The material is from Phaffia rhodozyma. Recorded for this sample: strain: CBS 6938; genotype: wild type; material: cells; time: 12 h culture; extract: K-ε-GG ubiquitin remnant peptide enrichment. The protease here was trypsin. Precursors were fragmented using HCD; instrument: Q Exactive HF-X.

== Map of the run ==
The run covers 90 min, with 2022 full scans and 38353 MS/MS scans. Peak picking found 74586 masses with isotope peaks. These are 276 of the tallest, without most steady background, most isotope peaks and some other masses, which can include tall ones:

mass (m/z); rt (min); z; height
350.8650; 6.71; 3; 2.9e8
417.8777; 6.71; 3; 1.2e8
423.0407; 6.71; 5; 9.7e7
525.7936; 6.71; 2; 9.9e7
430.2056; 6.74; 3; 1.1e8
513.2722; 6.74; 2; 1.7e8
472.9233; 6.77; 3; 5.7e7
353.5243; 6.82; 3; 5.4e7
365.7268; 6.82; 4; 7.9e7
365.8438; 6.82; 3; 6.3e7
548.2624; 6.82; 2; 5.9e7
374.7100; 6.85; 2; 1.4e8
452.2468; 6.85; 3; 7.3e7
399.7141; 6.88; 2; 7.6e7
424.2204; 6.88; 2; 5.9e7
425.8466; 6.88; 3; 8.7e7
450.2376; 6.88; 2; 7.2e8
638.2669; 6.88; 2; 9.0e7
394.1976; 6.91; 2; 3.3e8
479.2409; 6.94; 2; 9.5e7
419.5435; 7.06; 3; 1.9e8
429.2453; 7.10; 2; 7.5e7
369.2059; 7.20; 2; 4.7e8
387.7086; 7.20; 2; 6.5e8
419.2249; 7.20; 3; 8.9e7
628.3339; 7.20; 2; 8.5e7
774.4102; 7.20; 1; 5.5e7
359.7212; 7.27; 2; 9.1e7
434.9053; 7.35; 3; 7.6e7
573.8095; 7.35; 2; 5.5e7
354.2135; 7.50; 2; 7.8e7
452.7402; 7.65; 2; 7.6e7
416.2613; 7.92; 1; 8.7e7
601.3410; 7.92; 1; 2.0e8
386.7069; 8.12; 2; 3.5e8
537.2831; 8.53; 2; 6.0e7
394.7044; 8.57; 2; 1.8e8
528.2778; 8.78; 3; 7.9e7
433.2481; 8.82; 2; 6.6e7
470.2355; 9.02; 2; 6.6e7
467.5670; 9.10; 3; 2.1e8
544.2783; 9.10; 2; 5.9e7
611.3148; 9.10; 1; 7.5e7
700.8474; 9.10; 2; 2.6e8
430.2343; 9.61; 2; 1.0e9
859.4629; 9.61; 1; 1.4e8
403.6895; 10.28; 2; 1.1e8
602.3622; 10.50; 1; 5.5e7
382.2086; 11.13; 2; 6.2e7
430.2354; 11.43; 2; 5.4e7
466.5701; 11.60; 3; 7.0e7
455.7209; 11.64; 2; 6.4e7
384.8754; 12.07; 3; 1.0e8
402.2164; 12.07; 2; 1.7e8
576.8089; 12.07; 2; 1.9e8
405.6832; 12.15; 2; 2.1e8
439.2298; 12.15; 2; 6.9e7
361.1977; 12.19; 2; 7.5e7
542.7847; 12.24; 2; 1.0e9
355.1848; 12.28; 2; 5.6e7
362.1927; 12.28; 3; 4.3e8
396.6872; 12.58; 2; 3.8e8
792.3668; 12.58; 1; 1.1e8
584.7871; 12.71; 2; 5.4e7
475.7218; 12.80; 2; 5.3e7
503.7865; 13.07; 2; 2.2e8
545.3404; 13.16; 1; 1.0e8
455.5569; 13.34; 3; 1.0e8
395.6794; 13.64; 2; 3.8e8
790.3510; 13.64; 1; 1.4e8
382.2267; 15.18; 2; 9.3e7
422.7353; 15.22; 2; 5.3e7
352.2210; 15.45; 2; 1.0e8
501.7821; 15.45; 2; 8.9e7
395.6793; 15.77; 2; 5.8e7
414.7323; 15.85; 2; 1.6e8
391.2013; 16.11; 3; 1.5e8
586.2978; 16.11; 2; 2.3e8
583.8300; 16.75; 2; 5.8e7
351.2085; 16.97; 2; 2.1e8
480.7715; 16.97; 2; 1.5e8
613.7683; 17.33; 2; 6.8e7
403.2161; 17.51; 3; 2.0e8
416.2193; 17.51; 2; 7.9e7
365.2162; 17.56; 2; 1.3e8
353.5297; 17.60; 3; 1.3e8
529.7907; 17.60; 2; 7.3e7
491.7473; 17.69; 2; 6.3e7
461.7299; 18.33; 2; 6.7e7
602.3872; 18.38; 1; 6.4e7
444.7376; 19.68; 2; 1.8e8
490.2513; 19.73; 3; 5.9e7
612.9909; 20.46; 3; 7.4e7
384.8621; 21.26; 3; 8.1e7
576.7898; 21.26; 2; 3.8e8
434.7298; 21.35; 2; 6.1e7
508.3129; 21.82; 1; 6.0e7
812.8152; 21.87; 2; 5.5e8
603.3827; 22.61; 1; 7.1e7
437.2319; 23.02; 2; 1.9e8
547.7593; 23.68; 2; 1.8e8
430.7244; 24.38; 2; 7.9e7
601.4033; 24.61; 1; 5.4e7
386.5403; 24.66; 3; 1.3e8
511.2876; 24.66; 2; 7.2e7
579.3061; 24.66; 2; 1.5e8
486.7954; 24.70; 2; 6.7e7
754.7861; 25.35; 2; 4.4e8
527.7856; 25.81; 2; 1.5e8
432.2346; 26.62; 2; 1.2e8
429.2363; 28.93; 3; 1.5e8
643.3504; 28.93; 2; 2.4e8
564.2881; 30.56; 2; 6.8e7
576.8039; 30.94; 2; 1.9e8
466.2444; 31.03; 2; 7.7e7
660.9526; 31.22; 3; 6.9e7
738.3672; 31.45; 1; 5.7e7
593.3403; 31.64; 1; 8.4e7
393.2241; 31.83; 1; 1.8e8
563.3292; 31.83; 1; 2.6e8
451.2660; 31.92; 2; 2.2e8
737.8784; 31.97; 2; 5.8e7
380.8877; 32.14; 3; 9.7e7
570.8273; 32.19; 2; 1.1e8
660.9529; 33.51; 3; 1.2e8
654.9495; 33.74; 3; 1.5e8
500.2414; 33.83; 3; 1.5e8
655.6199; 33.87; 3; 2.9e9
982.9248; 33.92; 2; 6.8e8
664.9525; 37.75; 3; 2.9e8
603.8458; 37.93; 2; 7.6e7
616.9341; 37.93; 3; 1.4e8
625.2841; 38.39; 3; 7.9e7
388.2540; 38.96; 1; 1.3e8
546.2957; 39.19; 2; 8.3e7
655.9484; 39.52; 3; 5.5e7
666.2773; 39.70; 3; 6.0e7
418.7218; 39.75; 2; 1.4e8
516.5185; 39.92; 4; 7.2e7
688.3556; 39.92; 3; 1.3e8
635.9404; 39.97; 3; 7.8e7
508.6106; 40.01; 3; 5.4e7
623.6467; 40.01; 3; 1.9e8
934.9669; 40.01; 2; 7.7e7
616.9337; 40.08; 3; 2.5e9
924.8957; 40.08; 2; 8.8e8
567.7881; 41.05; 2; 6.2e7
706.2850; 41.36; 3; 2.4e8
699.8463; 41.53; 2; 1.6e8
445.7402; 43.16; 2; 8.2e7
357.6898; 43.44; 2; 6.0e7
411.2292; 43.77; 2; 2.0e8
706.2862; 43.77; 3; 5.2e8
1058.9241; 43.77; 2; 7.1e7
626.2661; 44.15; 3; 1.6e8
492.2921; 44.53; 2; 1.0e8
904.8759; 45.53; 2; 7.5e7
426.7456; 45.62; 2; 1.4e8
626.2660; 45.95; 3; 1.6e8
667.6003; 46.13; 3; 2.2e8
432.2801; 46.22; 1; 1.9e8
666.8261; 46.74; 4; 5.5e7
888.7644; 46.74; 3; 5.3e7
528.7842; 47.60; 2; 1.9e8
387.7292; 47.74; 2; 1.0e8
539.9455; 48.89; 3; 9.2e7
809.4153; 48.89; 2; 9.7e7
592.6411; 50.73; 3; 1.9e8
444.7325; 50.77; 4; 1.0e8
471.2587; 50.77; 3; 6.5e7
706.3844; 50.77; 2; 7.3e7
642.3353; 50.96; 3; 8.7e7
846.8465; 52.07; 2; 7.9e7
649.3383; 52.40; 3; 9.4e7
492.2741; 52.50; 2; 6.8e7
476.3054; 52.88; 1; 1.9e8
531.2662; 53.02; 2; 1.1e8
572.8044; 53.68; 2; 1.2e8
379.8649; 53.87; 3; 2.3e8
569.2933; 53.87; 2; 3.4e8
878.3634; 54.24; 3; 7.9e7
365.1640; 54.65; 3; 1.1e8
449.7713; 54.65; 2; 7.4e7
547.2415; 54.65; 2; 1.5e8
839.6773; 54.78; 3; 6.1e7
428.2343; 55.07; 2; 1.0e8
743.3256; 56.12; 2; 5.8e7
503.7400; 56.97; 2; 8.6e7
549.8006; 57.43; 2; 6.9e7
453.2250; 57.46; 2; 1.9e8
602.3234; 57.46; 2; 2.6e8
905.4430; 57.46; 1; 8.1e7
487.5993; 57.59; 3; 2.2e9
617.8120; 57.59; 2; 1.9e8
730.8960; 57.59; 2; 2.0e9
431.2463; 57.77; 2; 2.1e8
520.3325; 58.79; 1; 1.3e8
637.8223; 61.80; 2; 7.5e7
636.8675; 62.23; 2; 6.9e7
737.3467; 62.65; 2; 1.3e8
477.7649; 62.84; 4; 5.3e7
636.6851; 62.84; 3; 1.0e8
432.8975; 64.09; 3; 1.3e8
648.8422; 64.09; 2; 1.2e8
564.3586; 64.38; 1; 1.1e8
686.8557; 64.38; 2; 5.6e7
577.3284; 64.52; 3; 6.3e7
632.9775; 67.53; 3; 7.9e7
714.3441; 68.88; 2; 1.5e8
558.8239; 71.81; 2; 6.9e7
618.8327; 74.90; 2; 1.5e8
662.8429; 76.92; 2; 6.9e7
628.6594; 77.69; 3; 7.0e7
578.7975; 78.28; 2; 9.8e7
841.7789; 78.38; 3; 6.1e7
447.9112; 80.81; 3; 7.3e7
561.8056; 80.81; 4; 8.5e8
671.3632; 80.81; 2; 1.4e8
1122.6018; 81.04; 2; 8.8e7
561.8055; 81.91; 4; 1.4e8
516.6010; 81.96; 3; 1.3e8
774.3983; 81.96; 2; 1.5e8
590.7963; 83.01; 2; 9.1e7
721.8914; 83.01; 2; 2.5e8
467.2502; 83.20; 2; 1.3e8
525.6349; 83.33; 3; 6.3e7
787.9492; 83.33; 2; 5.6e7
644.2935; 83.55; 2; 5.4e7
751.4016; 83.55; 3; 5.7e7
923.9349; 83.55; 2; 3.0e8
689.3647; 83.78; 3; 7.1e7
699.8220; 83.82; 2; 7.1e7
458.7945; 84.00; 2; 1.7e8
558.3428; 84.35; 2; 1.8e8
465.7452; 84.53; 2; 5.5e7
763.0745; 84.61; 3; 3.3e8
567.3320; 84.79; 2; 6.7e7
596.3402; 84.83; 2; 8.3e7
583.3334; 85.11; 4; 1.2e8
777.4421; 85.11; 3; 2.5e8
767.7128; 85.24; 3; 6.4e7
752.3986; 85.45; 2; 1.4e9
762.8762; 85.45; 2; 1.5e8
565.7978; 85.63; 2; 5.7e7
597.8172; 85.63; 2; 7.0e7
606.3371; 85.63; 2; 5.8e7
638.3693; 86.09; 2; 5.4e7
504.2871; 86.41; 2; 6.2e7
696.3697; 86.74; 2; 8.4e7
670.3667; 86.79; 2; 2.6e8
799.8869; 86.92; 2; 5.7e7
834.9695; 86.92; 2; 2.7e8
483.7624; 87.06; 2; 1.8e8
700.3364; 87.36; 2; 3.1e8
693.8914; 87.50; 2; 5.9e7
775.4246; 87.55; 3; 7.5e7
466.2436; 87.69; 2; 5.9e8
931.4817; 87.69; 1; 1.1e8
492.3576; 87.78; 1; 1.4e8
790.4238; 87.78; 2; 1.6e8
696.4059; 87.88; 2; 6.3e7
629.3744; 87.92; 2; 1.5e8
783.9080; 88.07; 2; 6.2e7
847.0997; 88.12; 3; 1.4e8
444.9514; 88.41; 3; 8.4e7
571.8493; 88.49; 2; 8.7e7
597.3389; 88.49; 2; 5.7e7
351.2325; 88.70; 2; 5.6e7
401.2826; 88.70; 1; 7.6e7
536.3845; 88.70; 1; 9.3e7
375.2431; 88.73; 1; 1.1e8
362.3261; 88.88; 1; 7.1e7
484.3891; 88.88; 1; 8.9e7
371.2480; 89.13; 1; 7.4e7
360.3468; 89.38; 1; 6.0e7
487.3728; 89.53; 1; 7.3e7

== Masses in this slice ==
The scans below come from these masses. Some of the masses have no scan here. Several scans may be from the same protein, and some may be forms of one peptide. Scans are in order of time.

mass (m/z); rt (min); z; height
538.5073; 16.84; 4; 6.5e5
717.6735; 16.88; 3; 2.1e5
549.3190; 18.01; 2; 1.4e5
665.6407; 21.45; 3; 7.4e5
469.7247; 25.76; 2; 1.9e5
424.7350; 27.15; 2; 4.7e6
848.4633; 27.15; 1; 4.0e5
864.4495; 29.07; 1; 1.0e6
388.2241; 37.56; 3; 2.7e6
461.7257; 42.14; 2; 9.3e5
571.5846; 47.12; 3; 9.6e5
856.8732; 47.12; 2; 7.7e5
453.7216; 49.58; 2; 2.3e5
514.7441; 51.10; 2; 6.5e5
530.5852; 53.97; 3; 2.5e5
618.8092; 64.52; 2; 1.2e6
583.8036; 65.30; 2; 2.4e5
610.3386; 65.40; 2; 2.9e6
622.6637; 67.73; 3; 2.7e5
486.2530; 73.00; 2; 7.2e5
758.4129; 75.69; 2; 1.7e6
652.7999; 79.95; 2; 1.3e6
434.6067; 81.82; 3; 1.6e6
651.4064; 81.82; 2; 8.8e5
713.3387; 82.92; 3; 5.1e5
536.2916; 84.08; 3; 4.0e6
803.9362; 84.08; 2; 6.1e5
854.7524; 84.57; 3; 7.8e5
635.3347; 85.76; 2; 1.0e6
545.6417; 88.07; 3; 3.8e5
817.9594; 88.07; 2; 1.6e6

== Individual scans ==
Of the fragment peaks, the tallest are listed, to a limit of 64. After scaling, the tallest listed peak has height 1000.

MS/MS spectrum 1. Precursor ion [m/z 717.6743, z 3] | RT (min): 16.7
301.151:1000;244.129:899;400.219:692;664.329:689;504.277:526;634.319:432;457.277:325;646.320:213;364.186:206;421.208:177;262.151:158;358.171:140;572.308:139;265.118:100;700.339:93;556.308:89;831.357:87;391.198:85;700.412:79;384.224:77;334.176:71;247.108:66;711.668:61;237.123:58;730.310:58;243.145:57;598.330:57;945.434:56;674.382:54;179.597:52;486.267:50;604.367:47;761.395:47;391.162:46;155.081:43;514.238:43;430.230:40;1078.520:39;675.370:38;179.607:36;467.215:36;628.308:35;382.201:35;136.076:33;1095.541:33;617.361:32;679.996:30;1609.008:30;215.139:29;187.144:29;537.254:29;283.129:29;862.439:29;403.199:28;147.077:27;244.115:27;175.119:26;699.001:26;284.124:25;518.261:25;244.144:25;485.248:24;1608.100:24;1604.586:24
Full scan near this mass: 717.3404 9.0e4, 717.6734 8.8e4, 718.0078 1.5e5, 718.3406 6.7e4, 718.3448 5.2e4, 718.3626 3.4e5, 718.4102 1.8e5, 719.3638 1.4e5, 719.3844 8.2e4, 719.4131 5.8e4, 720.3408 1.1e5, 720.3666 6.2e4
Top hit: REQALYTSEK[GG]TSEHDSR
Certainty: 90%
Protein: Iron permease FTR1 (A0A0F7SR98, Phaffia rhodozyma)
Ion assignments:
* 136.076 = imm Y
* 175.119 = y1
* 244.144 = y2-18
* 262.151 = y2
* 485.248 = b4
* 514.238 = y4
* 537.254 = y8^2+
* 598.330 = b5
* 711.668 = parent-18^3+
* 730.310 = y6
* 761.395 = b6
* 831.357 = y7
* 862.439 = b7
* 945.434 = b15^2+
* 1078.520 = b9

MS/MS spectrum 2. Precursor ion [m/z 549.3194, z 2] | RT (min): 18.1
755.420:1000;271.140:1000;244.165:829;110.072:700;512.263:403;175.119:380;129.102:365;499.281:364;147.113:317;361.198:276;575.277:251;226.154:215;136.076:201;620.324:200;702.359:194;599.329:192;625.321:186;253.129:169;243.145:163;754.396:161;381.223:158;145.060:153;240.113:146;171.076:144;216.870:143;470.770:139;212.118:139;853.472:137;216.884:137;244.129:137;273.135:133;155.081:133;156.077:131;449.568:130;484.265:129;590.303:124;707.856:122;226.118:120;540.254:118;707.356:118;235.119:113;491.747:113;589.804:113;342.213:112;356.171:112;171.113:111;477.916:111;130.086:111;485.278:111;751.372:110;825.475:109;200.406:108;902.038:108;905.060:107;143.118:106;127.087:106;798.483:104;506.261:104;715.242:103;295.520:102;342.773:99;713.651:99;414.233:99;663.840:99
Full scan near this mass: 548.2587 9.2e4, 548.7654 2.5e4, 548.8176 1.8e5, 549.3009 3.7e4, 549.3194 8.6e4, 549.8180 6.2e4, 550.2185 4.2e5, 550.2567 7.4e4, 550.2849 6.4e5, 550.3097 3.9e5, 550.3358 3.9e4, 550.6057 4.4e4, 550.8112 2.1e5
Top hit: VK[GG]GVAFHPK with an M+1 precursor
Certainty: 99%
Protein: Coatomer subunit alpha (A0A0F7SNQ0, Phaffia rhodozyma)
Ion assignments:
* 110.072 = imm H
* 129.102 = y1-18
* 130.086 = y1-17
* 147.113 = y1
* 226.154 = y2-18
* 244.165 = y2
* 342.213 = b2
* 356.171 = int AFH
* 381.223 = y3
* 499.281 = y8^2+
* 599.329 = y5
* 755.420 = y7
* 825.475 = a7
* 853.472 = b7

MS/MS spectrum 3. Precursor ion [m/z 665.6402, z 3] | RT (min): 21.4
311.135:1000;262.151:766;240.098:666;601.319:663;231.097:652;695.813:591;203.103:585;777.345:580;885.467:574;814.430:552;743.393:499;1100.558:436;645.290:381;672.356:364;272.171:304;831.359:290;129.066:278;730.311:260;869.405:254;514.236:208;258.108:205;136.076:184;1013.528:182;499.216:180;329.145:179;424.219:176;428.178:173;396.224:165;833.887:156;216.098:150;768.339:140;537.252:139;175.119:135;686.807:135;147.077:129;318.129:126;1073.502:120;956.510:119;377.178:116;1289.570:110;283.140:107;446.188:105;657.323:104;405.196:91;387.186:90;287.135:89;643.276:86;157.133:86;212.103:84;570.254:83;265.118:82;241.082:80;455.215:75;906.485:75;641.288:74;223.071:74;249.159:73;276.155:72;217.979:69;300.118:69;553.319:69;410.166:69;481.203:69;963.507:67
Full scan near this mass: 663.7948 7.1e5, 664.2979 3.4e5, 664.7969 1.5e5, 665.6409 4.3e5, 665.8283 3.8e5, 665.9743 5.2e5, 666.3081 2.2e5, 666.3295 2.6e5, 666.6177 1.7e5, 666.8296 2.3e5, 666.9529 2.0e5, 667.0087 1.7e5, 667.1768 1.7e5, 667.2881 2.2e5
Relative to scan 1, the neutral mass is about 156.10 Da lighter. Recurring here: that scan's y1, y2, y4, y6, y7 and y8^2+. Moved by the same mass: that scan's b4 to 329.145 (b3 here).
Top hit: EQALYTSEK[GG]TSEHDSR
Certainty: 99%
Protein: Iron permease FTR1 (A0A0F7SR98, Phaffia rhodozyma)
Ion assignments:
* 136.076 = imm Y
* 175.119 = y1
* 240.098 = b2-18
* 241.082 = b2-17
* 258.108 = b2
* 262.151 = y2
* 265.118 = int YT
* 311.135 = b3-18
* 329.145 = b3
* 377.178 = y3
* 424.219 = b4-18
* 514.236 = y4
* 537.252 = y8^2+
* 643.276 = y5
* 645.290 = y10^2+
* 686.807 = y11-18^2+
* 695.813 = y11^2+
* 730.311 = y6
* 768.339 = y12-18^2+
* 777.345 = y12^2+
* 831.359 = y7
* 833.887 = y13^2+
* 869.405 = y14^2+
* 1073.502 = y8
* 1289.570 = y10
Apparently also in the isolation window: TESGAAAAAPVEEK (2+), giving b2 231.097, y2 276.155, b3 318.129, y3 405.196, b5 446.188, y5 601.319, y6 672.356, y7 743.393, y8 814.430, y9 885.467, y10 956.510, y11 1013.528, y12 1100.558

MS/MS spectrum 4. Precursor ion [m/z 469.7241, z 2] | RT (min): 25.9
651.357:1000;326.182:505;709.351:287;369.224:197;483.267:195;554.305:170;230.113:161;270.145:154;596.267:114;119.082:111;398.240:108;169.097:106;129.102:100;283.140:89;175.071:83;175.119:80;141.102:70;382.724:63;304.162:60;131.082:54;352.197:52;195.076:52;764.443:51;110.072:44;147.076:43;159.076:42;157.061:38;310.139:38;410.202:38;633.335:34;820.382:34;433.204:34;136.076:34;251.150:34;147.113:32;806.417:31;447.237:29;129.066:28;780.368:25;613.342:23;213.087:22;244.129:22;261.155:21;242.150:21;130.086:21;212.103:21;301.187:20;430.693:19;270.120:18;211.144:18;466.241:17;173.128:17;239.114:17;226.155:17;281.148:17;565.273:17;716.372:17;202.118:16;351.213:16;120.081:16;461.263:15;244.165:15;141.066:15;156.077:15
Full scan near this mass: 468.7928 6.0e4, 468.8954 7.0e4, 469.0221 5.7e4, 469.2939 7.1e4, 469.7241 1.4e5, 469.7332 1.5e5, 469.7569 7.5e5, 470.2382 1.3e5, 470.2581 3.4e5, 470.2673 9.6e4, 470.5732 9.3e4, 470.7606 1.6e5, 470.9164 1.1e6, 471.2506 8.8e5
Top hit: SAM[Oxidation]SVWNK
Certainty: 90%
Protein: Coatomer subunit alpha (A0A0F7SNQ0, Phaffia rhodozyma)
Ion assignments:
* 129.102 = y1-18
* 130.086 = y1-17
* 131.082 = a2
* 141.066 = b2-18
* 147.113 = y1
* 159.076 = b2
* 244.129 = y2-17
* 261.155 = y2
* 447.237 = y3
* 633.335 = y5
* 716.372 = y6-64
* 780.368 = y6
Apparently also in the isolation window: SSLPANPPR (2+), giving b2 175.071, y1 175.119, y3 369.224, y4 483.267, y5 554.305, y6 651.357, y7 764.443

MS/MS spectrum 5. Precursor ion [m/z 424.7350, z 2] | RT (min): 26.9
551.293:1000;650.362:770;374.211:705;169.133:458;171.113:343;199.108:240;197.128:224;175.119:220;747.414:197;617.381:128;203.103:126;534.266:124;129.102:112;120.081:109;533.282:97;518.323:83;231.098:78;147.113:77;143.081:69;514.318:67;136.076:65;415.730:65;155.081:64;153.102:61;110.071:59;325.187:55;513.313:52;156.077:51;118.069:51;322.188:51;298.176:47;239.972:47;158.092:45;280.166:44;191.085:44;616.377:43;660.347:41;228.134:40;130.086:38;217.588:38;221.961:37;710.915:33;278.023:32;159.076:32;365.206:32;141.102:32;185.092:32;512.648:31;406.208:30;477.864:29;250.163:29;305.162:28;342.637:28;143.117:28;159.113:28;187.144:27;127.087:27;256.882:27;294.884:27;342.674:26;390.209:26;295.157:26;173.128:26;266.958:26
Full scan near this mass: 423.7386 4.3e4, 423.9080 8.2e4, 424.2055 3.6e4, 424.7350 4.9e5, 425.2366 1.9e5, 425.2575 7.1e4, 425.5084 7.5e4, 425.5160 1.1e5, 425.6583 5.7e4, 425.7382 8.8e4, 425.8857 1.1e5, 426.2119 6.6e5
Top hit: TPVQTFR
Certainty: 98%
Protein: Coatomer subunit alpha (A0A0F7SNQ0, Phaffia rhodozyma)
Ion assignments:
* 120.081 = imm F
* 158.092 = y1-17
* 169.133 = int PV-28
* 171.113 = a2
* 175.119 = y1
* 197.128 = int PV
* 199.108 = b2
* 228.134 = int VQ
* 280.166 = b3-18
* 298.176 = b3
* 305.162 = y2-17
* 322.188 = y2
* 325.187 = int PVQ
* 365.206 = y6-18^2+
* 374.211 = y6^2+
* 406.208 = y3-17
* 415.730 = parent-18^2+
* 533.282 = y4-18
* 534.266 = y4-17
* 551.293 = y4
* 650.362 = y5
* 747.414 = y6

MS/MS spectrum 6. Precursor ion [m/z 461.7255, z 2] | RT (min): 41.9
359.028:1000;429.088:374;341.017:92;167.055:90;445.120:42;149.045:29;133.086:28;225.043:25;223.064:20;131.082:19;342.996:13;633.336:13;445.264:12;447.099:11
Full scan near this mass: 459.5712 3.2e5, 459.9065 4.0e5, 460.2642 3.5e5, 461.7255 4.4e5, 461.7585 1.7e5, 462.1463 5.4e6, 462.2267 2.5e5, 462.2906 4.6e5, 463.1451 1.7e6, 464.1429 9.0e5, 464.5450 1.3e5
Top hit: SAMSVWNK
Certainty: 60%
Protein: Coatomer subunit alpha (A0A0F7SNQ0, Phaffia rhodozyma), if the peptide is right
Ion assignments:
* 131.082 = a2
* 633.336 = y5

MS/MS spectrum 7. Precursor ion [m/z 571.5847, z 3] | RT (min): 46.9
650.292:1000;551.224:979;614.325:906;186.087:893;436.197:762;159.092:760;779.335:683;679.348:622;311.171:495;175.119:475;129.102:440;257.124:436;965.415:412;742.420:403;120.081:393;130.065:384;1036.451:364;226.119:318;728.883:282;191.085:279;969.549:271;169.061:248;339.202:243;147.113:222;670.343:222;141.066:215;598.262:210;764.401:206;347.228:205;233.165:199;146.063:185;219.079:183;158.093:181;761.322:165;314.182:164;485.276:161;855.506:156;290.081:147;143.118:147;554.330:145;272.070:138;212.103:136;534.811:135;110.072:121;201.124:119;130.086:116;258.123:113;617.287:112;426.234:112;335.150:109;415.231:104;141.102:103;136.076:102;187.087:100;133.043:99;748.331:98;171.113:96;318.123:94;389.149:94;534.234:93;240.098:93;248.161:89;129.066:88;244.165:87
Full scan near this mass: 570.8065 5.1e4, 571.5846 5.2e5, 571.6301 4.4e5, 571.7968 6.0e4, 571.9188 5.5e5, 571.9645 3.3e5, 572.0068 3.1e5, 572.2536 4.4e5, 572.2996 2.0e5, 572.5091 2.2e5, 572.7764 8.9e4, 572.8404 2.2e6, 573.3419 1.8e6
Top hit: MSDTK[GG]AWEVDTC[Carbamidomethyl]R
Certainty: 99%
Protein: Coatomer subunit alpha (A0A0F7SNQ0, Phaffia rhodozyma)
Ion assignments:
* 133.043 = imm C(cam)
* 158.093 = y1-17
* 159.092 = imm W
* 175.119 = y1
* 191.085 = a2
* 219.079 = b2
* 318.123 = y2-17
* 335.150 = y2
* 415.231 = int TK[GG]A
* 436.197 = y3
* 551.224 = y4
* 650.292 = y5
* 748.331 = b6
* 761.322 = y6-18
* 779.335 = y6
* 965.415 = y7
* 1036.451 = y8

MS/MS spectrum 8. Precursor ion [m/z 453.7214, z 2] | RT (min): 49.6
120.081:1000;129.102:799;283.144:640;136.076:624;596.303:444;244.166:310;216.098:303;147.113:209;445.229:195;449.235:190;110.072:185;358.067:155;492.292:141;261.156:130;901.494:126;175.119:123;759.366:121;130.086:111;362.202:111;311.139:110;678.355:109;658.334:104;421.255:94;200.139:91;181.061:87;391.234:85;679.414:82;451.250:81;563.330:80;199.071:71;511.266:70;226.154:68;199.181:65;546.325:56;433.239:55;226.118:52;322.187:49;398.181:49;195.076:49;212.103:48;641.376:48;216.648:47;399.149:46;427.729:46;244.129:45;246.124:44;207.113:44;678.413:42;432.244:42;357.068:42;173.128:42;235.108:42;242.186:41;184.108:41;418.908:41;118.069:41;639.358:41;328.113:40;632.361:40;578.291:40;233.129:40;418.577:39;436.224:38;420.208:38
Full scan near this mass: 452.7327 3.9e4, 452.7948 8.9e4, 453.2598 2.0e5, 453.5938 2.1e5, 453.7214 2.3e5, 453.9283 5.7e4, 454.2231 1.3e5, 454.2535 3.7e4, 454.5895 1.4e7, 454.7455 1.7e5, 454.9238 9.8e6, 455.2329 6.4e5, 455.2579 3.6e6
Top hit: FYFSTNK
Certainty: 99%
Protein: Prolyl endopeptidase (A0A0F7SJ18, Phaffia rhodozyma)
Ion assignments:
* 120.081 = imm F
* 129.102 = y1-18
* 130.086 = y1-17
* 136.076 = imm Y
* 147.113 = y1
* 207.113 = int FS-28
* 216.098 = int TN
* 235.108 = int FS
* 244.129 = y2-17
* 261.156 = y2
* 283.144 = a2
* 311.139 = b2
* 362.202 = y3
* 449.235 = y4
* 578.291 = y5-18
* 596.303 = y5
* 759.366 = y6

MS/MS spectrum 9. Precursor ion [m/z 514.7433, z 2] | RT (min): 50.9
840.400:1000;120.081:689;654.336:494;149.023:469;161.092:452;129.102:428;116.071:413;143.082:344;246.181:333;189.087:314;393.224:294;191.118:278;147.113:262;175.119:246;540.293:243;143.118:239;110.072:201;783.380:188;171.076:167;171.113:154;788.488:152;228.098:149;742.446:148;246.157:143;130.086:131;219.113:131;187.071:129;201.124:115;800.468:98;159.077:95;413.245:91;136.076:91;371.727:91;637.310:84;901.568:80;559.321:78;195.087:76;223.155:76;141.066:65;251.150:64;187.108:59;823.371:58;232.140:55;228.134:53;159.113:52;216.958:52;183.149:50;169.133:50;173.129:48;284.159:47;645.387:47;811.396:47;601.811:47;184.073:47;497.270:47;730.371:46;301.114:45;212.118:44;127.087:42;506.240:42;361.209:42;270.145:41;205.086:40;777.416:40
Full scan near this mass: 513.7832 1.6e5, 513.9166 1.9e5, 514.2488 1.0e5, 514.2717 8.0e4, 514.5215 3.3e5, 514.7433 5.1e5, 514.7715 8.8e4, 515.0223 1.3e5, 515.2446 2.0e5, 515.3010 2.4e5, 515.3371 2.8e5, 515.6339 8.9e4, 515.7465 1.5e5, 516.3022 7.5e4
Top hit: STGENFFAR
Certainty: 99%
Protein: Coatomer subunit alpha (A0A0F7SNQ0, Phaffia rhodozyma)
Ion assignments:
* 120.081 = imm F
* 141.066 = int TG-18
* 159.077 = int TG
* 161.092 = a2
* 171.076 = b2-18
* 175.119 = y1
* 187.071 = int GE
* 189.087 = b2
* 191.118 = int FA-28
* 219.113 = int FA
* 228.098 = b3-18
* 246.157 = y2
* 301.114 = int GEN
* 393.224 = y3
* 540.293 = y4
* 637.310 = y5-17
* 654.336 = y5
* 783.380 = y6
* 823.371 = y7-17
* 840.400 = y7

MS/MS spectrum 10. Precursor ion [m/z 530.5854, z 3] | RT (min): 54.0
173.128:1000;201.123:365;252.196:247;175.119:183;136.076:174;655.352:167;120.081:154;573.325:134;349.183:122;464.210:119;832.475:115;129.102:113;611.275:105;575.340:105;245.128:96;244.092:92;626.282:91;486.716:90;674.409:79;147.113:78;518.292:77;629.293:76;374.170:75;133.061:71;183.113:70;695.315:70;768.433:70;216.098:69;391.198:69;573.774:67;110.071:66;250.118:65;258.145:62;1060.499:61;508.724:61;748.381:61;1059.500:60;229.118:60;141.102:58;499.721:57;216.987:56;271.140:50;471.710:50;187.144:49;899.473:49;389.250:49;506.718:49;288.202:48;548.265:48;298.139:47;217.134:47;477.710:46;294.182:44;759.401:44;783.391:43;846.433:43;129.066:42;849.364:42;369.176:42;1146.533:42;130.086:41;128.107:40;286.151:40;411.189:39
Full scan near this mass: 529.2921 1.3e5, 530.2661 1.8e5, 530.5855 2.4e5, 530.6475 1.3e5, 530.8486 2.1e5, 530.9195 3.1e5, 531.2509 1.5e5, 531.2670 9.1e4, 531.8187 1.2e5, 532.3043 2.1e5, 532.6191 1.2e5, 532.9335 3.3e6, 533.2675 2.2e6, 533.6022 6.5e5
Top hit: SLDQSC[Carbamidomethyl]MIHETIR
Certainty: 99%
Protein: Coatomer subunit alpha (A0A0F7SNQ0, Phaffia rhodozyma)
Ion assignments:
* 110.071 = imm H
* 173.128 = a2
* 175.119 = y1
* 183.113 = b2-18
* 201.123 = b2
* 216.098 = int QS
* 229.118 = int LD
* 244.092 = int DQ
* 288.202 = y2
* 298.139 = b3-18
* 389.250 = y3
* 518.292 = y4
* 573.774 = y9^2+
* 629.293 = y10-17^2+
* 655.352 = y5
* 695.315 = y11^2+
* 768.433 = y6
* 899.473 = y7
* 1059.500 = y8
* 1060.499 = y8 iso1
* 1146.533 = y9

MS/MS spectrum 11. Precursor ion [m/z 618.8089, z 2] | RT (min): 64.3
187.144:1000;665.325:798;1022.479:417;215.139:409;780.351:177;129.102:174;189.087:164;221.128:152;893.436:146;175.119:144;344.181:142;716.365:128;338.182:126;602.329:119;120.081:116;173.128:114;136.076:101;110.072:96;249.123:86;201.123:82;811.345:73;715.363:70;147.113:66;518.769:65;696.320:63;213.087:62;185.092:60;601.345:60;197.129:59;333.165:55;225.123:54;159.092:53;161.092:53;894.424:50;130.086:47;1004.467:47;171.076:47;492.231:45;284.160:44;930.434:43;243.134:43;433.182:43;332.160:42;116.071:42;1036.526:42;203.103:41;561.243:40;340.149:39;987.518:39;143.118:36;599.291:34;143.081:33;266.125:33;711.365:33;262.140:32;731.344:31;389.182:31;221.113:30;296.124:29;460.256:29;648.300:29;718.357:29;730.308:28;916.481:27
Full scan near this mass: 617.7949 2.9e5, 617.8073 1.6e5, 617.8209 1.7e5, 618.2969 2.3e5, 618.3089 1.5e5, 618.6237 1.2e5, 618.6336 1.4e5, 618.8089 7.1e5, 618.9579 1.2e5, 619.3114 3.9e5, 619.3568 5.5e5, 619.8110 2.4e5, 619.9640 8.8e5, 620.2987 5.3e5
Top hit: TIEIDPTEYR
Certainty: 99%
Protein: Coatomer subunit alpha (A0A0F7SNQ0, Phaffia rhodozyma)
Ion assignments:
* 136.076 = imm Y
* 175.119 = y1
* 185.092 = int DP-28
* 187.144 = a2
* 197.129 = b2-18
* 213.087 = int DP
* 215.139 = b2
* 225.123 = int IE-18
* 243.134 = int IE
* 333.165 = y5^2+
* 338.182 = y2
* 344.181 = b3
* 648.300 = y5-17
* 665.325 = y5
* 780.351 = y6
* 893.436 = y7
* 1004.467 = y8-18
* 1022.479 = y8

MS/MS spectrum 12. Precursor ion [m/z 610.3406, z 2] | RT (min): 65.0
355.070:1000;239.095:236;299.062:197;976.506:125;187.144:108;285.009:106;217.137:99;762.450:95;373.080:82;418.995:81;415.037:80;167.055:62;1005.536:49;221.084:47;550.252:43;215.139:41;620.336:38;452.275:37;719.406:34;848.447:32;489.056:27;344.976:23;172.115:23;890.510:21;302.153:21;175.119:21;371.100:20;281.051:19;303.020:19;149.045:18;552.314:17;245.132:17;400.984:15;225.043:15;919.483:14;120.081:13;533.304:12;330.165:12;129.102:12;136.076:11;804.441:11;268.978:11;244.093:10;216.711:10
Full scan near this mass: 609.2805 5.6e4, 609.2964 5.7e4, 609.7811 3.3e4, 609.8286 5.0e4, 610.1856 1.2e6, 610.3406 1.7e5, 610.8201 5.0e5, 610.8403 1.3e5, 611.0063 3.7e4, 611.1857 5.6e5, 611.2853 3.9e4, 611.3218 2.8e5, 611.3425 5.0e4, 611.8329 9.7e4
Top hit: TLDQPIYLTR
Certainty: 90%
Protein: Coatomer subunit alpha (A0A0F7SNQ0, Phaffia rhodozyma)
Ion assignments:
* 136.076 = imm Y
* 175.119 = y1
* 187.144 = a2
* 215.139 = b2
* 330.165 = b3
* 552.314 = y4
* 762.450 = y6
* 890.510 = y7
* 1005.536 = y8
Apparently also in the isolation window: MIGAEVSSALSR (2+), giving b2 245.132, b3 302.153, y5 533.304, y6 620.336, y7 719.406, y8 848.447, y9 919.483, y10 976.506

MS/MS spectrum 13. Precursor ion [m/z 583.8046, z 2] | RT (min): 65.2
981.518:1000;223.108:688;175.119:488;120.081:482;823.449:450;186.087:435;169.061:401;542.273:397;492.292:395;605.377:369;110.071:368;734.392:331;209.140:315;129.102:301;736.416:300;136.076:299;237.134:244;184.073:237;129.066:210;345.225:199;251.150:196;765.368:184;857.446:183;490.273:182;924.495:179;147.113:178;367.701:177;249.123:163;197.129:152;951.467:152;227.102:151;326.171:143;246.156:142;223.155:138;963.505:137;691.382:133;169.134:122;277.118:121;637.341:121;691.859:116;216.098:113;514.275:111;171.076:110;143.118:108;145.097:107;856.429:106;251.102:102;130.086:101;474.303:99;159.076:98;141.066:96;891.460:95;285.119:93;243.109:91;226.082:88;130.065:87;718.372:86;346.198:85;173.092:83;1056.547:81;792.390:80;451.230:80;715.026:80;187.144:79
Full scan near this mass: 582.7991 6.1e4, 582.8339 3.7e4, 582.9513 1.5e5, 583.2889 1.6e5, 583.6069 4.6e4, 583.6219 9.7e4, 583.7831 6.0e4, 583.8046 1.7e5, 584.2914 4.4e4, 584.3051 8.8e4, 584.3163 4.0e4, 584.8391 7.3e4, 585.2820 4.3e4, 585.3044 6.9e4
Top hit: GQGTSMLFVAR
Certainty: 99%
Protein: Coatomer subunit alpha (A0A0F7SNQ0, Phaffia rhodozyma)
Ion assignments:
* 120.081 = imm F
* 169.061 = b2-17
* 175.119 = y1
* 186.087 = b2
* 226.082 = b3-17
* 243.109 = b3
* 246.156 = y2
* 345.225 = y3
* 492.292 = y4
* 605.377 = y5
* 736.416 = y6
* 823.449 = y7
* 924.495 = y8
* 963.505 = y9-18
* 981.518 = y9

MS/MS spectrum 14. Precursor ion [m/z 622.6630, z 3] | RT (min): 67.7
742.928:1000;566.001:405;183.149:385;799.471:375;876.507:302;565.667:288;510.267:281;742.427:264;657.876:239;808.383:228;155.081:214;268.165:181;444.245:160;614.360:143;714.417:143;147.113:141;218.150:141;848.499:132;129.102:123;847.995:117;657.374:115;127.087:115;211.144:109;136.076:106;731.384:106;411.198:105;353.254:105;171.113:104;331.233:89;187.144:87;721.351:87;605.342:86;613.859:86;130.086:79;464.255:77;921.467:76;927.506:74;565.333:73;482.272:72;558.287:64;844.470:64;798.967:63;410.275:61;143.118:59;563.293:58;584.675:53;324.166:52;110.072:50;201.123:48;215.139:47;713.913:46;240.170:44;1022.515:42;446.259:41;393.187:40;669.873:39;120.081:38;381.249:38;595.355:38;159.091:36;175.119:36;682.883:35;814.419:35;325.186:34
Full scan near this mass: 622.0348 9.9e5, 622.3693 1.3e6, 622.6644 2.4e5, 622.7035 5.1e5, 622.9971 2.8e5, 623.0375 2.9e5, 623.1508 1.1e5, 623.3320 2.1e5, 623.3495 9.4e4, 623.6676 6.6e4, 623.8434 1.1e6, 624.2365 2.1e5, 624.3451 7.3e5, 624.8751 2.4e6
Top hit: LGPAHSPALTLSYNPAEK
Certainty: 98%
Protein: Coatomer subunit alpha (A0A0F7SNQ0, Phaffia rhodozyma)
Ion assignments:
* 110.072 = imm H
* 129.102 = y1-18
* 130.086 = y1-17
* 136.076 = imm Y
* 143.118 = a2
* 147.113 = y1
* 171.113 = b2
* 240.170 = a3
* 268.165 = b3
* 393.187 = int PAHS
* 444.245 = y4
* 464.255 = b10-18^2+
* 558.287 = y5
* 563.293 = b6
* 721.351 = y6
* 731.384 = b8
* 808.383 = y7
* 844.470 = b9
* 921.467 = y8
* 927.506 = b10-18
* 1022.515 = y9

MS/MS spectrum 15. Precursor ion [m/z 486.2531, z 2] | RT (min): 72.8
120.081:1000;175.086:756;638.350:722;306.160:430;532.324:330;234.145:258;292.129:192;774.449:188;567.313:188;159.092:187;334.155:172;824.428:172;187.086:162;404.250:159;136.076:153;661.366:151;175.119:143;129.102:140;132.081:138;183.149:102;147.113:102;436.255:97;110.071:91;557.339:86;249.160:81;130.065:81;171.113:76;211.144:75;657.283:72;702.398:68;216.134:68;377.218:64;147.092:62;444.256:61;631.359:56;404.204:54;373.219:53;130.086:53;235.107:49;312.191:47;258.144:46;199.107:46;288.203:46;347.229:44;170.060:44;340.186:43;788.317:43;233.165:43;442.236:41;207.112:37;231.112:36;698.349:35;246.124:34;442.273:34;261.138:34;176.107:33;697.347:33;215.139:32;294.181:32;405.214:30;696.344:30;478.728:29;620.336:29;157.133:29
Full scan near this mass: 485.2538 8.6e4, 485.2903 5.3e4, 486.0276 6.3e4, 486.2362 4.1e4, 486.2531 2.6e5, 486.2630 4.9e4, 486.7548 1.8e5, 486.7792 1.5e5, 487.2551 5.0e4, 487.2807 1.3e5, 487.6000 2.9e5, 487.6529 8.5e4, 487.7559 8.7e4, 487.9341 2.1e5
Top hit: FWAYGLSK
Certainty: 99%
Protein: Prolyl endopeptidase (A0A0F7SJ18, Phaffia rhodozyma)
Ion assignments:
* 120.081 = imm F
* 129.102 = y1-18
* 130.086 = y1-17
* 136.076 = imm Y
* 147.113 = y1
* 159.092 = imm W
* 171.113 = int GL
* 207.112 = int AY-28
* 216.134 = y2-18
* 234.145 = y2
* 235.107 = int AY
* 258.144 = int GLS
* 292.129 = int AYG
* 306.160 = a2
* 334.155 = b2
* 347.229 = y3
* 404.204 = y7-17^2+
* 404.250 = y4
* 405.214 = int AYGL
* 567.313 = y5
* 620.336 = y6-18
* 638.350 = y6
* 824.428 = y7

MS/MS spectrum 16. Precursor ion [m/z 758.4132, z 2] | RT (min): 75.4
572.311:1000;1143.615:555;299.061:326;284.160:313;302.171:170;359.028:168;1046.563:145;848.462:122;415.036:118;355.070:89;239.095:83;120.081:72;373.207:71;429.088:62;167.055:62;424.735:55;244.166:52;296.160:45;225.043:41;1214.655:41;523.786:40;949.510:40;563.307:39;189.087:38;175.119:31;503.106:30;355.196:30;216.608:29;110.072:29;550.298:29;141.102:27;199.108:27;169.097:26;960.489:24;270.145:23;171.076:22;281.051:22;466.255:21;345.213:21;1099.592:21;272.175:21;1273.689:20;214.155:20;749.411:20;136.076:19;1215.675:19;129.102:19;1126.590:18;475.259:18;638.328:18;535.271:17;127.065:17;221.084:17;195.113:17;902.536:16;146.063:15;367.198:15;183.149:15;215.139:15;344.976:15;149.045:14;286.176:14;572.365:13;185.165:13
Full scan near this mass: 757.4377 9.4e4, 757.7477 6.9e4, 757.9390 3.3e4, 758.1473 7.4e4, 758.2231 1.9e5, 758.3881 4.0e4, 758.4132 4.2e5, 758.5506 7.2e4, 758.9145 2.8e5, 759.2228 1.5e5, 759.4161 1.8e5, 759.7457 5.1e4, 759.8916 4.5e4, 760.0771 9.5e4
Top hit: STLAPPTPITQSFR
Certainty: 99%
Protein: Coatomer subunit alpha (A0A0F7SNQ0, Phaffia rhodozyma)
Ion assignments:
* 120.081 = imm F
* 141.102 = int AP-28
* 169.097 = int AP
* 171.076 = b2-18
* 175.119 = y1
* 189.087 = b2
* 195.113 = int PP
* 199.108 = int PT
* 215.139 = int TL
* 284.160 = b3-18
* 286.176 = int TLA
* 296.160 = int PPT
* 302.171 = b3
* 345.213 = a4
* 355.196 = b4-18
* 367.198 = int APPT
* 373.207 = b4
* 424.735 = y7^2+
* 466.255 = y8-18^2+
* 475.259 = y8^2+
* 523.786 = y9^2+
* 563.307 = y10-18^2+
* 572.311 = y10^2+
* 638.328 = y5
* 749.411 = parent-18^2+
* 848.462 = y7
* 949.510 = y8
* 1046.563 = y9
* 1126.590 = y10-17
* 1143.615 = y10
* 1214.655 = y11

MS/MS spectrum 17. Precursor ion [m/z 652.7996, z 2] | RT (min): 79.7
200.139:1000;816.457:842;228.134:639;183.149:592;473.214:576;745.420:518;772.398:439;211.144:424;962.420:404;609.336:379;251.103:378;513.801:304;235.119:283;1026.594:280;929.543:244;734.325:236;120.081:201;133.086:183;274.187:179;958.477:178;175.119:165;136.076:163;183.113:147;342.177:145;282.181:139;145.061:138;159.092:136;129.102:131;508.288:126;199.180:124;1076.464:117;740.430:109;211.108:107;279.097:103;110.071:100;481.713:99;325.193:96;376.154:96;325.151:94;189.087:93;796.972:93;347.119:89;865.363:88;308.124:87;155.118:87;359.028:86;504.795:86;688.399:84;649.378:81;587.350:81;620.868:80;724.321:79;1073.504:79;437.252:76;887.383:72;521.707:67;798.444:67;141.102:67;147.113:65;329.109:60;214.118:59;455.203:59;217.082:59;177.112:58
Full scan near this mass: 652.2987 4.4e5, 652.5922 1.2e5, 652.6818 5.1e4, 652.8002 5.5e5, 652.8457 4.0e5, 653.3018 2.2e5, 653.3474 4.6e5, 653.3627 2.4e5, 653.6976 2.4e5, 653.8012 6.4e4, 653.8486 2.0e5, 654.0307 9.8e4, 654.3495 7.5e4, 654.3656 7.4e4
Top hit: SGSDWYTAYVR
Certainty: 99%
Protein: Prolyl endopeptidase (A0A0F7SJ18, Phaffia rhodozyma)
Ion assignments:
* 136.076 = imm Y
* 145.061 = b2
* 159.092 = imm W
* 175.119 = y1
* 274.187 = y2
* 329.109 = b4-18
* 347.119 = b4
* 437.252 = y3
* 508.288 = y4
* 609.336 = y5
* 772.398 = y6
* 958.477 = y7
* 1073.504 = y8
Apparently also in the isolation window: DYPLAGTALEVR (2+), giving b2 279.097, y5 587.350, y6 688.399, y7 745.420, y8 816.457, y9 929.543, y10 1026.594

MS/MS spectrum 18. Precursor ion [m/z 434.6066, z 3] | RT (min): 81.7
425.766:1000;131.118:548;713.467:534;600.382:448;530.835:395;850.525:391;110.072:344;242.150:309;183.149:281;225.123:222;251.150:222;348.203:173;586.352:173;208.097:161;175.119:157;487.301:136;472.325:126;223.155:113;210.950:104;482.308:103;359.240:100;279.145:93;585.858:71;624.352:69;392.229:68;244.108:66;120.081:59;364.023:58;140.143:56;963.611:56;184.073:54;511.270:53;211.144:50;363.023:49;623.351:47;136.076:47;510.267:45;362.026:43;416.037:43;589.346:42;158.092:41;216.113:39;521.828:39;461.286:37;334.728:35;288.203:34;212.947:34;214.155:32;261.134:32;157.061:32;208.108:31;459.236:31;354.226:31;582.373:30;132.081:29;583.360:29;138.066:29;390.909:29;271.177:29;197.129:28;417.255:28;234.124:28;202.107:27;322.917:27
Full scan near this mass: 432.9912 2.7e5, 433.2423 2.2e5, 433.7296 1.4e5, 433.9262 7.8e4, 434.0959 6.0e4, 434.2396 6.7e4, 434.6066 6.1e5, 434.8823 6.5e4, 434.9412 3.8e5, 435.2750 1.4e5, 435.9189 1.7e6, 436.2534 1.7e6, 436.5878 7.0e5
Top hit: LQPIHLQLALR
Certainty: 99%
Protein: Coatomer subunit alpha (A0A0F7SNQ0, Phaffia rhodozyma)
Ion assignments:
* 110.072 = imm H
* 158.092 = y1-17
* 175.119 = y1
* 183.149 = int PI-28
* 211.144 = int PI
* 214.155 = a2
* 223.155 = int IH-28
* 225.123 = b2-17
* 242.150 = b2
* 251.150 = int IH
* 271.177 = y2-17
* 288.203 = y2
* 348.203 = int PIH
* 354.226 = y9^3+
* 359.240 = y3
* 417.255 = y7-17^2+
* 425.766 = y7^2+
* 461.286 = int PIHL
* 472.325 = y4
* 482.308 = y8^2+
* 530.835 = y9^2+
* 583.360 = y5-17
* 586.352 = y10-17^2+
* 589.346 = b5
* 600.382 = y5
* 713.467 = y6
* 850.525 = y7
* 963.611 = y8

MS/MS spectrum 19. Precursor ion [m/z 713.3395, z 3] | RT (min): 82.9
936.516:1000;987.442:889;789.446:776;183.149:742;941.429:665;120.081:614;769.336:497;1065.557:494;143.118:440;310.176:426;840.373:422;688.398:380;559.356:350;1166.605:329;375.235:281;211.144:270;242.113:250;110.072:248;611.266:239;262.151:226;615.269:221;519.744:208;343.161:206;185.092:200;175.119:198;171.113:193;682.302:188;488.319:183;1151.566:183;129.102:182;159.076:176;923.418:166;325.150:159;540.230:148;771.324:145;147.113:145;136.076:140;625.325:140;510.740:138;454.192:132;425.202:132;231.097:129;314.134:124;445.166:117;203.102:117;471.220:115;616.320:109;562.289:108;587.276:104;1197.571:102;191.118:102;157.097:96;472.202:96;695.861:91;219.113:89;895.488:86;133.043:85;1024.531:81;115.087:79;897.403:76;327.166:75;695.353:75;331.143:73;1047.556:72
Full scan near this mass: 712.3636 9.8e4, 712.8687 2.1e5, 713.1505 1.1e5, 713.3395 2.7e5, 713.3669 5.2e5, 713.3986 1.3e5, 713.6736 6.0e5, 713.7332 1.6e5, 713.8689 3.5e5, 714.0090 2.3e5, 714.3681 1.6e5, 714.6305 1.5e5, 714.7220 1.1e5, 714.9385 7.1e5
Top hit: GIC[Carbamidomethyl]FHPTQPIFASAADDYK
Certainty: 99%
Protein: Coatomer subunit alpha (A0A0F7SNQ0, Phaffia rhodozyma)
Ion assignments:
* 110.072 = imm H
* 120.081 = imm F
* 129.102 = y1-18
* 133.043 = imm C(cam)
* 136.076 = imm Y
* 143.118 = a2
* 147.113 = y1
* 171.113 = b2
* 183.149 = int PI-28
* 191.118 = int FA-28
* 211.144 = int PI
* 219.113 = int FA
* 310.176 = y2
* 327.166 = int PTQ
* 331.143 = b3
* 425.202 = y3
* 445.166 = int C[Carbamidomethyl]FH
* 471.220 = b8^2+
* 510.740 = b9-18^2+
* 519.744 = b9^2+
* 540.230 = y4
* 587.276 = a5
* 611.266 = y5
* 615.269 = b5
* 682.302 = y6
* 769.336 = y7
* 840.373 = y8
* 923.418 = b8-18
* 941.429 = b8
* 987.442 = y9
* 1151.566 = b10
* 1197.571 = y11
Apparently also in the isolation window: ASTTEFTEAILSR (2+), giving b2 159.076, y1 175.119, y2 262.151, y3 375.235, y4 488.319, y5 559.356, y6 688.398, y7 789.446, y8 936.516, y9 1065.557, y10 1166.605

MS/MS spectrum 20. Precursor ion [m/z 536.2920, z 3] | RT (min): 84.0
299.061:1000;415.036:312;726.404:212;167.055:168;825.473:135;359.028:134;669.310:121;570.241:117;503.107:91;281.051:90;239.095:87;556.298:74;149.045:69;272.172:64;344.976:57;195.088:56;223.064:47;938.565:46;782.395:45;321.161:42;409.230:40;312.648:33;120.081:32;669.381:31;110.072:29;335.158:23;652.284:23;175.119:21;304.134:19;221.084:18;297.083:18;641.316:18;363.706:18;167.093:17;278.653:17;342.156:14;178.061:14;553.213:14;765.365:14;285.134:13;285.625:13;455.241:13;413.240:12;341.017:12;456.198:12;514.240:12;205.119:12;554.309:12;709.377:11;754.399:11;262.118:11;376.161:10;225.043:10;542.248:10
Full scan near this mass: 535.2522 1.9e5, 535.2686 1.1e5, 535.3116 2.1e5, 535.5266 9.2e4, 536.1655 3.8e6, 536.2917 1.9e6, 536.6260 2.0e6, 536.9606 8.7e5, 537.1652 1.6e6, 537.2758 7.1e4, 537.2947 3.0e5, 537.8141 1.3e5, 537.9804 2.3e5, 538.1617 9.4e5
Top hit: GHFNNVLVGLFHPR
Certainty: 99%
Protein: Coatomer subunit alpha (A0A0F7SNQ0, Phaffia rhodozyma)
Ion assignments:
* 110.072 = imm H
* 120.081 = imm F
* 167.093 = a2
* 175.119 = y1
* 195.088 = b2
* 205.119 = y3^2+
* 272.172 = y2
* 278.653 = y4^2+
* 285.625 = b5^2+
* 335.158 = b6^2+
* 342.156 = b3
* 363.706 = y6^2+
* 376.161 = int FNN
* 409.230 = y3
* 413.240 = y7^2+
* 455.241 = int GLFH
* 456.198 = b4
* 542.248 = a5
* 553.213 = b5-17
* 556.298 = y4
* 570.241 = b5
* 641.316 = a6
* 652.284 = b6-17
* 669.310 = b6
* 669.381 = y5
* 709.377 = y6-17
* 726.404 = y6
* 754.399 = a7
* 765.365 = b7-17
* 782.395 = b7
* 825.473 = y7
* 938.565 = y8

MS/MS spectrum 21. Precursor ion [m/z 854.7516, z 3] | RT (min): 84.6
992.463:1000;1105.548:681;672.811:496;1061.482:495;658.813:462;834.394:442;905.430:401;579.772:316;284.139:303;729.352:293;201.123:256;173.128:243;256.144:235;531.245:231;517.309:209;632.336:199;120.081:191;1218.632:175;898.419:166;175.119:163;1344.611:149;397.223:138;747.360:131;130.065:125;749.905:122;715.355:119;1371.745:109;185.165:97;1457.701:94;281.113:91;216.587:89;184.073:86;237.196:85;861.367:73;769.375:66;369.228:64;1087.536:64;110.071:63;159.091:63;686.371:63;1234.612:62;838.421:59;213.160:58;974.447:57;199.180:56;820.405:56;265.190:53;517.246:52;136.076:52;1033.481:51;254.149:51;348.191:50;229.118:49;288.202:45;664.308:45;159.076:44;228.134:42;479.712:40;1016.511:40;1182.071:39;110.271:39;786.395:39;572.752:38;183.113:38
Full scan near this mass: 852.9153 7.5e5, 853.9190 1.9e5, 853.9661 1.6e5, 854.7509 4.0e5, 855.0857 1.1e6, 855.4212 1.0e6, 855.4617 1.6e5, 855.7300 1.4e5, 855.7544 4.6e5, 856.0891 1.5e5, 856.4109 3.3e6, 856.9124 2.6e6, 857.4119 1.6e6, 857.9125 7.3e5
Top hit: TVFFHHEYPWIISASDDQTIR
Certainty: 99%
Protein: Coatomer subunit alpha (A0A0F7SNQ0, Phaffia rhodozyma)
Ion assignments:
* 110.071 = imm H
* 120.081 = imm F
* 136.076 = imm Y
* 159.076 = int SA
* 159.091 = imm W
* 173.128 = a2
* 175.119 = y1
* 183.113 = b2-18
* 201.123 = b2
* 256.144 = int PW-28
* 284.139 = int PW
* 288.202 = y2
* 348.191 = b3
* 397.223 = int PWI
* 517.309 = y4
* 531.245 = b8^2+
* 579.772 = b9^2+
* 632.336 = y5
* 672.811 = b10^2+
* 729.352 = b11^2+
* 747.360 = y6
* 769.375 = b6
* 820.405 = b13-18^2+
* 834.394 = y7
* 898.419 = b7
* 905.430 = y8
* 974.447 = y9-18
* 992.463 = y9
* 1033.481 = a8
* 1061.482 = b8
* 1087.536 = y10-18
* 1105.548 = y10
* 1218.632 = y11
* 1344.611 = b10
* 1457.701 = b11

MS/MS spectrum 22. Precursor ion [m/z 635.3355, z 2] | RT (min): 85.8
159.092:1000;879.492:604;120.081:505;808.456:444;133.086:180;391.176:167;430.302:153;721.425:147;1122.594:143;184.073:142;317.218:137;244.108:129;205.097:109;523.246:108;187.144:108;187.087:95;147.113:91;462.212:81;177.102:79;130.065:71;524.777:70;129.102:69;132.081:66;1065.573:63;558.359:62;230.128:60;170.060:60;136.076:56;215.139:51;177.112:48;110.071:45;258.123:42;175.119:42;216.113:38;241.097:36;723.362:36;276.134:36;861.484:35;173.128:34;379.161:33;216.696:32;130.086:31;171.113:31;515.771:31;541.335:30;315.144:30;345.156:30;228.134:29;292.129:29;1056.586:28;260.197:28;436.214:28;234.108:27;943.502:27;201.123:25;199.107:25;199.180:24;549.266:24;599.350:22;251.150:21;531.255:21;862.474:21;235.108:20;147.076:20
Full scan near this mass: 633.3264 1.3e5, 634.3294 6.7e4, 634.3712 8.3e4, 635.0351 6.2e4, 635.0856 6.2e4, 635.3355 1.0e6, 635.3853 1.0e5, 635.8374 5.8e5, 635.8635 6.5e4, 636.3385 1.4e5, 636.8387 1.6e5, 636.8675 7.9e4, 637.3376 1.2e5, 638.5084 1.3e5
Top hit: FGWASYQLGLK
Certainty: 99%
Protein: Prolyl endopeptidase (A0A0F7SJ18, Phaffia rhodozyma)
Ion assignments:
* 120.081 = imm F
* 129.102 = y1-18
* 130.086 = y1-17
* 136.076 = imm Y
* 147.113 = y1
* 159.092 = imm W
* 171.113 = int LG
* 177.102 = a2
* 187.087 = b2-18
* 205.097 = b2
* 216.113 = int GW-28
* 230.128 = int WA-28
* 244.108 = int GW
* 258.123 = int WA
* 260.197 = y2
* 292.129 = int YQ
* 315.144 = int GWA
* 317.218 = y3
* 345.156 = int WAS
* 379.161 = int SYQ
* 391.176 = b3
* 430.302 = y4
* 462.212 = b4
* 524.777 = y9-17^2+
* 541.335 = y5-17
* 558.359 = y5
* 721.425 = y6
* 808.456 = y7
* 861.484 = y8-18
* 862.474 = y8-17
* 879.492 = y8
* 1065.573 = y9
* 1122.594 = y10

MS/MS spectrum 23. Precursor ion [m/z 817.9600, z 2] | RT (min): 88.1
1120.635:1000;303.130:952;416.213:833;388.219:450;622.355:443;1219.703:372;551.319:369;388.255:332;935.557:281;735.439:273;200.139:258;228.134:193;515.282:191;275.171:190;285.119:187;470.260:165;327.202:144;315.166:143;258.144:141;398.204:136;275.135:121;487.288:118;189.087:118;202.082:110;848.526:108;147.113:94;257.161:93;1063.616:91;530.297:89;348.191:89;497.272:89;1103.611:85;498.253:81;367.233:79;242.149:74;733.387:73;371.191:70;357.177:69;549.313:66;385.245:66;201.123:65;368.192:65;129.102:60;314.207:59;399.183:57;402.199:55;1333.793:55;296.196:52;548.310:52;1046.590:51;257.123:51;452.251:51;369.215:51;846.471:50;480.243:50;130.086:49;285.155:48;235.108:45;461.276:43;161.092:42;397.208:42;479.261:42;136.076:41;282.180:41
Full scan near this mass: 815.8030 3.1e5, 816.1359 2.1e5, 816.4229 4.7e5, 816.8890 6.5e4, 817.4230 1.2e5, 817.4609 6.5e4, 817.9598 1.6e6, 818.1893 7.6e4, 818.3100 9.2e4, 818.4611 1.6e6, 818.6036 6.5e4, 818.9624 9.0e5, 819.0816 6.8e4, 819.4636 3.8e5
Top hit: TSNLVGQSIIAYLQK
Certainty: 99%
Protein: Coatomer subunit alpha (A0A0F7SNQ0, Phaffia rhodozyma)
Ion assignments:
* 129.102 = y1-18
* 130.086 = y1-17
* 136.076 = imm Y
* 147.113 = y1
* 161.092 = a2
* 189.087 = b2
* 200.139 = int NL-28
* 201.123 = int SI
* 202.082 = int SN
* 228.134 = int NL
* 235.108 = int AY
* 242.149 = int LQ
* 257.161 = y2-18
* 258.144 = y2-17
* 275.135 = a3
* 275.171 = y2
* 285.119 = b3-18
* 285.155 = int VGQ
* 296.196 = int SII-18
* 303.130 = b3
* 314.207 = int SII
* 315.166 = int SNL
* 327.202 = int NLV
* 348.191 = int IAY
* 385.245 = int SIIA
* 388.219 = a4
* 388.255 = y3
* 398.204 = b4-18
* 399.183 = b4-17
* 416.213 = b4
* 461.276 = int IIAY
* 487.288 = a5
* 497.272 = b5-18
* 498.253 = b5-17
* 515.282 = b5
* 551.319 = y4
* 622.355 = y5
* 735.439 = y6
* 848.526 = y7
* 935.557 = y8
* 1046.590 = y9-17
* 1063.616 = y9
* 1103.611 = y10-17
* 1120.635 = y10
* 1219.703 = y11

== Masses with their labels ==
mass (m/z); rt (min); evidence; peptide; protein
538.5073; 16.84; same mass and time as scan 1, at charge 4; REQALYTSEK[GG]TSEHDSR; Iron permease FTR1 (A0A0F7SR98)
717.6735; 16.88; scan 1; REQALYTSEK[GG]TSEHDSR; Iron permease FTR1 (A0A0F7SR98)
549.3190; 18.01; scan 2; VK[GG]GVAFHPK with an M+1 precursor; Coatomer subunit alpha (A0A0F7SNQ0)
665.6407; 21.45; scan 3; EQALYTSEK[GG]TSEHDSR; Iron permease FTR1 (A0A0F7SR98)
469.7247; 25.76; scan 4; SAM[Oxidation]SVWNK; Coatomer subunit alpha (A0A0F7SNQ0)
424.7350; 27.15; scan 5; TPVQTFR; Coatomer subunit alpha (A0A0F7SNQ0)
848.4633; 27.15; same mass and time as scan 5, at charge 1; TPVQTFR; Coatomer subunit alpha (A0A0F7SNQ0)
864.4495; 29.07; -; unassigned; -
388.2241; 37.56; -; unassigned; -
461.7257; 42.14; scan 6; SAMSVWNK (uncertain); Coatomer subunit alpha (A0A0F7SNQ0), if the peptide is right
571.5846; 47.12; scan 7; MSDTK[GG]AWEVDTC[Carbamidomethyl]R; Coatomer subunit alpha (A0A0F7SNQ0)
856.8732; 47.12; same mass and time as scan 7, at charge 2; MSDTK[GG]AWEVDTC[Carbamidomethyl]R; Coatomer subunit alpha (A0A0F7SNQ0)
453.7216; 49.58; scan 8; FYFSTNK; Prolyl endopeptidase (A0A0F7SJ18)
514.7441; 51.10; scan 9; STGENFFAR; Coatomer subunit alpha (A0A0F7SNQ0)
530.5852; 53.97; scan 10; SLDQSC[Carbamidomethyl]MIHETIR; Coatomer subunit alpha (A0A0F7SNQ0)
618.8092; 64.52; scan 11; TIEIDPTEYR; Coatomer subunit alpha (A0A0F7SNQ0)
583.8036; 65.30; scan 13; GQGTSMLFVAR; Coatomer subunit alpha (A0A0F7SNQ0)
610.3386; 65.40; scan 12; TLDQPIYLTR; Coatomer subunit alpha (A0A0F7SNQ0)
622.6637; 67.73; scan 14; LGPAHSPALTLSYNPAEK; Coatomer subunit alpha (A0A0F7SNQ0)
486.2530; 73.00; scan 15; FWAYGLSK; Prolyl endopeptidase (A0A0F7SJ18)
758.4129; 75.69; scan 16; STLAPPTPITQSFR; Coatomer subunit alpha (A0A0F7SNQ0)
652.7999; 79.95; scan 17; SGSDWYTAYVR; Prolyl endopeptidase (A0A0F7SJ18)
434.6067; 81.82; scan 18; LQPIHLQLALR; Coatomer subunit alpha (A0A0F7SNQ0)
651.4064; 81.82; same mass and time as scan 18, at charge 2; LQPIHLQLALR; Coatomer subunit alpha (A0A0F7SNQ0)
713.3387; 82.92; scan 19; GIC[Carbamidomethyl]FHPTQPIFASAADDYK; Coatomer subunit alpha (A0A0F7SNQ0)
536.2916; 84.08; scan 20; GHFNNVLVGLFHPR; Coatomer subunit alpha (A0A0F7SNQ0)
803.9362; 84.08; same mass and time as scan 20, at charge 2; GHFNNVLVGLFHPR; Coatomer subunit alpha (A0A0F7SNQ0)
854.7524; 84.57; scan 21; TVFFHHEYPWIISASDDQTIR; Coatomer subunit alpha (A0A0F7SNQ0)
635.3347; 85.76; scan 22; FGWASYQLGLK; Prolyl endopeptidase (A0A0F7SJ18)
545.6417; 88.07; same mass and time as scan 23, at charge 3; TSNLVGQSIIAYLQK; Coatomer subunit alpha (A0A0F7SNQ0)
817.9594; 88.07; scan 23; TSNLVGQSIIAYLQK; Coatomer subunit alpha (A0A0F7SNQ0)

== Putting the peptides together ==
- Scans 1 and 3: 2 peptides of Iron permease FTR1 (A0A0F7SR98, Phaffia rhodozyma). These scans cover residues 376-392 of its 428 residues.
- Scans 2, 4, 5, 7, 9, 10, 11, 12, 13, 14, 16, 18, 19, 20, 21 and 23: 16 peptides of Coatomer subunit alpha (A0A0F7SNQ0, Phaffia rhodozyma). These scans cover residues 14-22, 58-76, 100-120, 240-266, 288-294, 366-383, 417-427, 523-535, 569-578, 595-604, 623-637, 799-812, 819-827 and 1091-1109 of its 1216 residues. Scan 6 may belong here too.
- Scans 8, 15, 17 and 22: 4 peptides of Prolyl endopeptidase (A0A0F7SJ18, Phaffia rhodozyma). These scans cover residues 166-184, 338-344 and 731-741 of its 744 residues.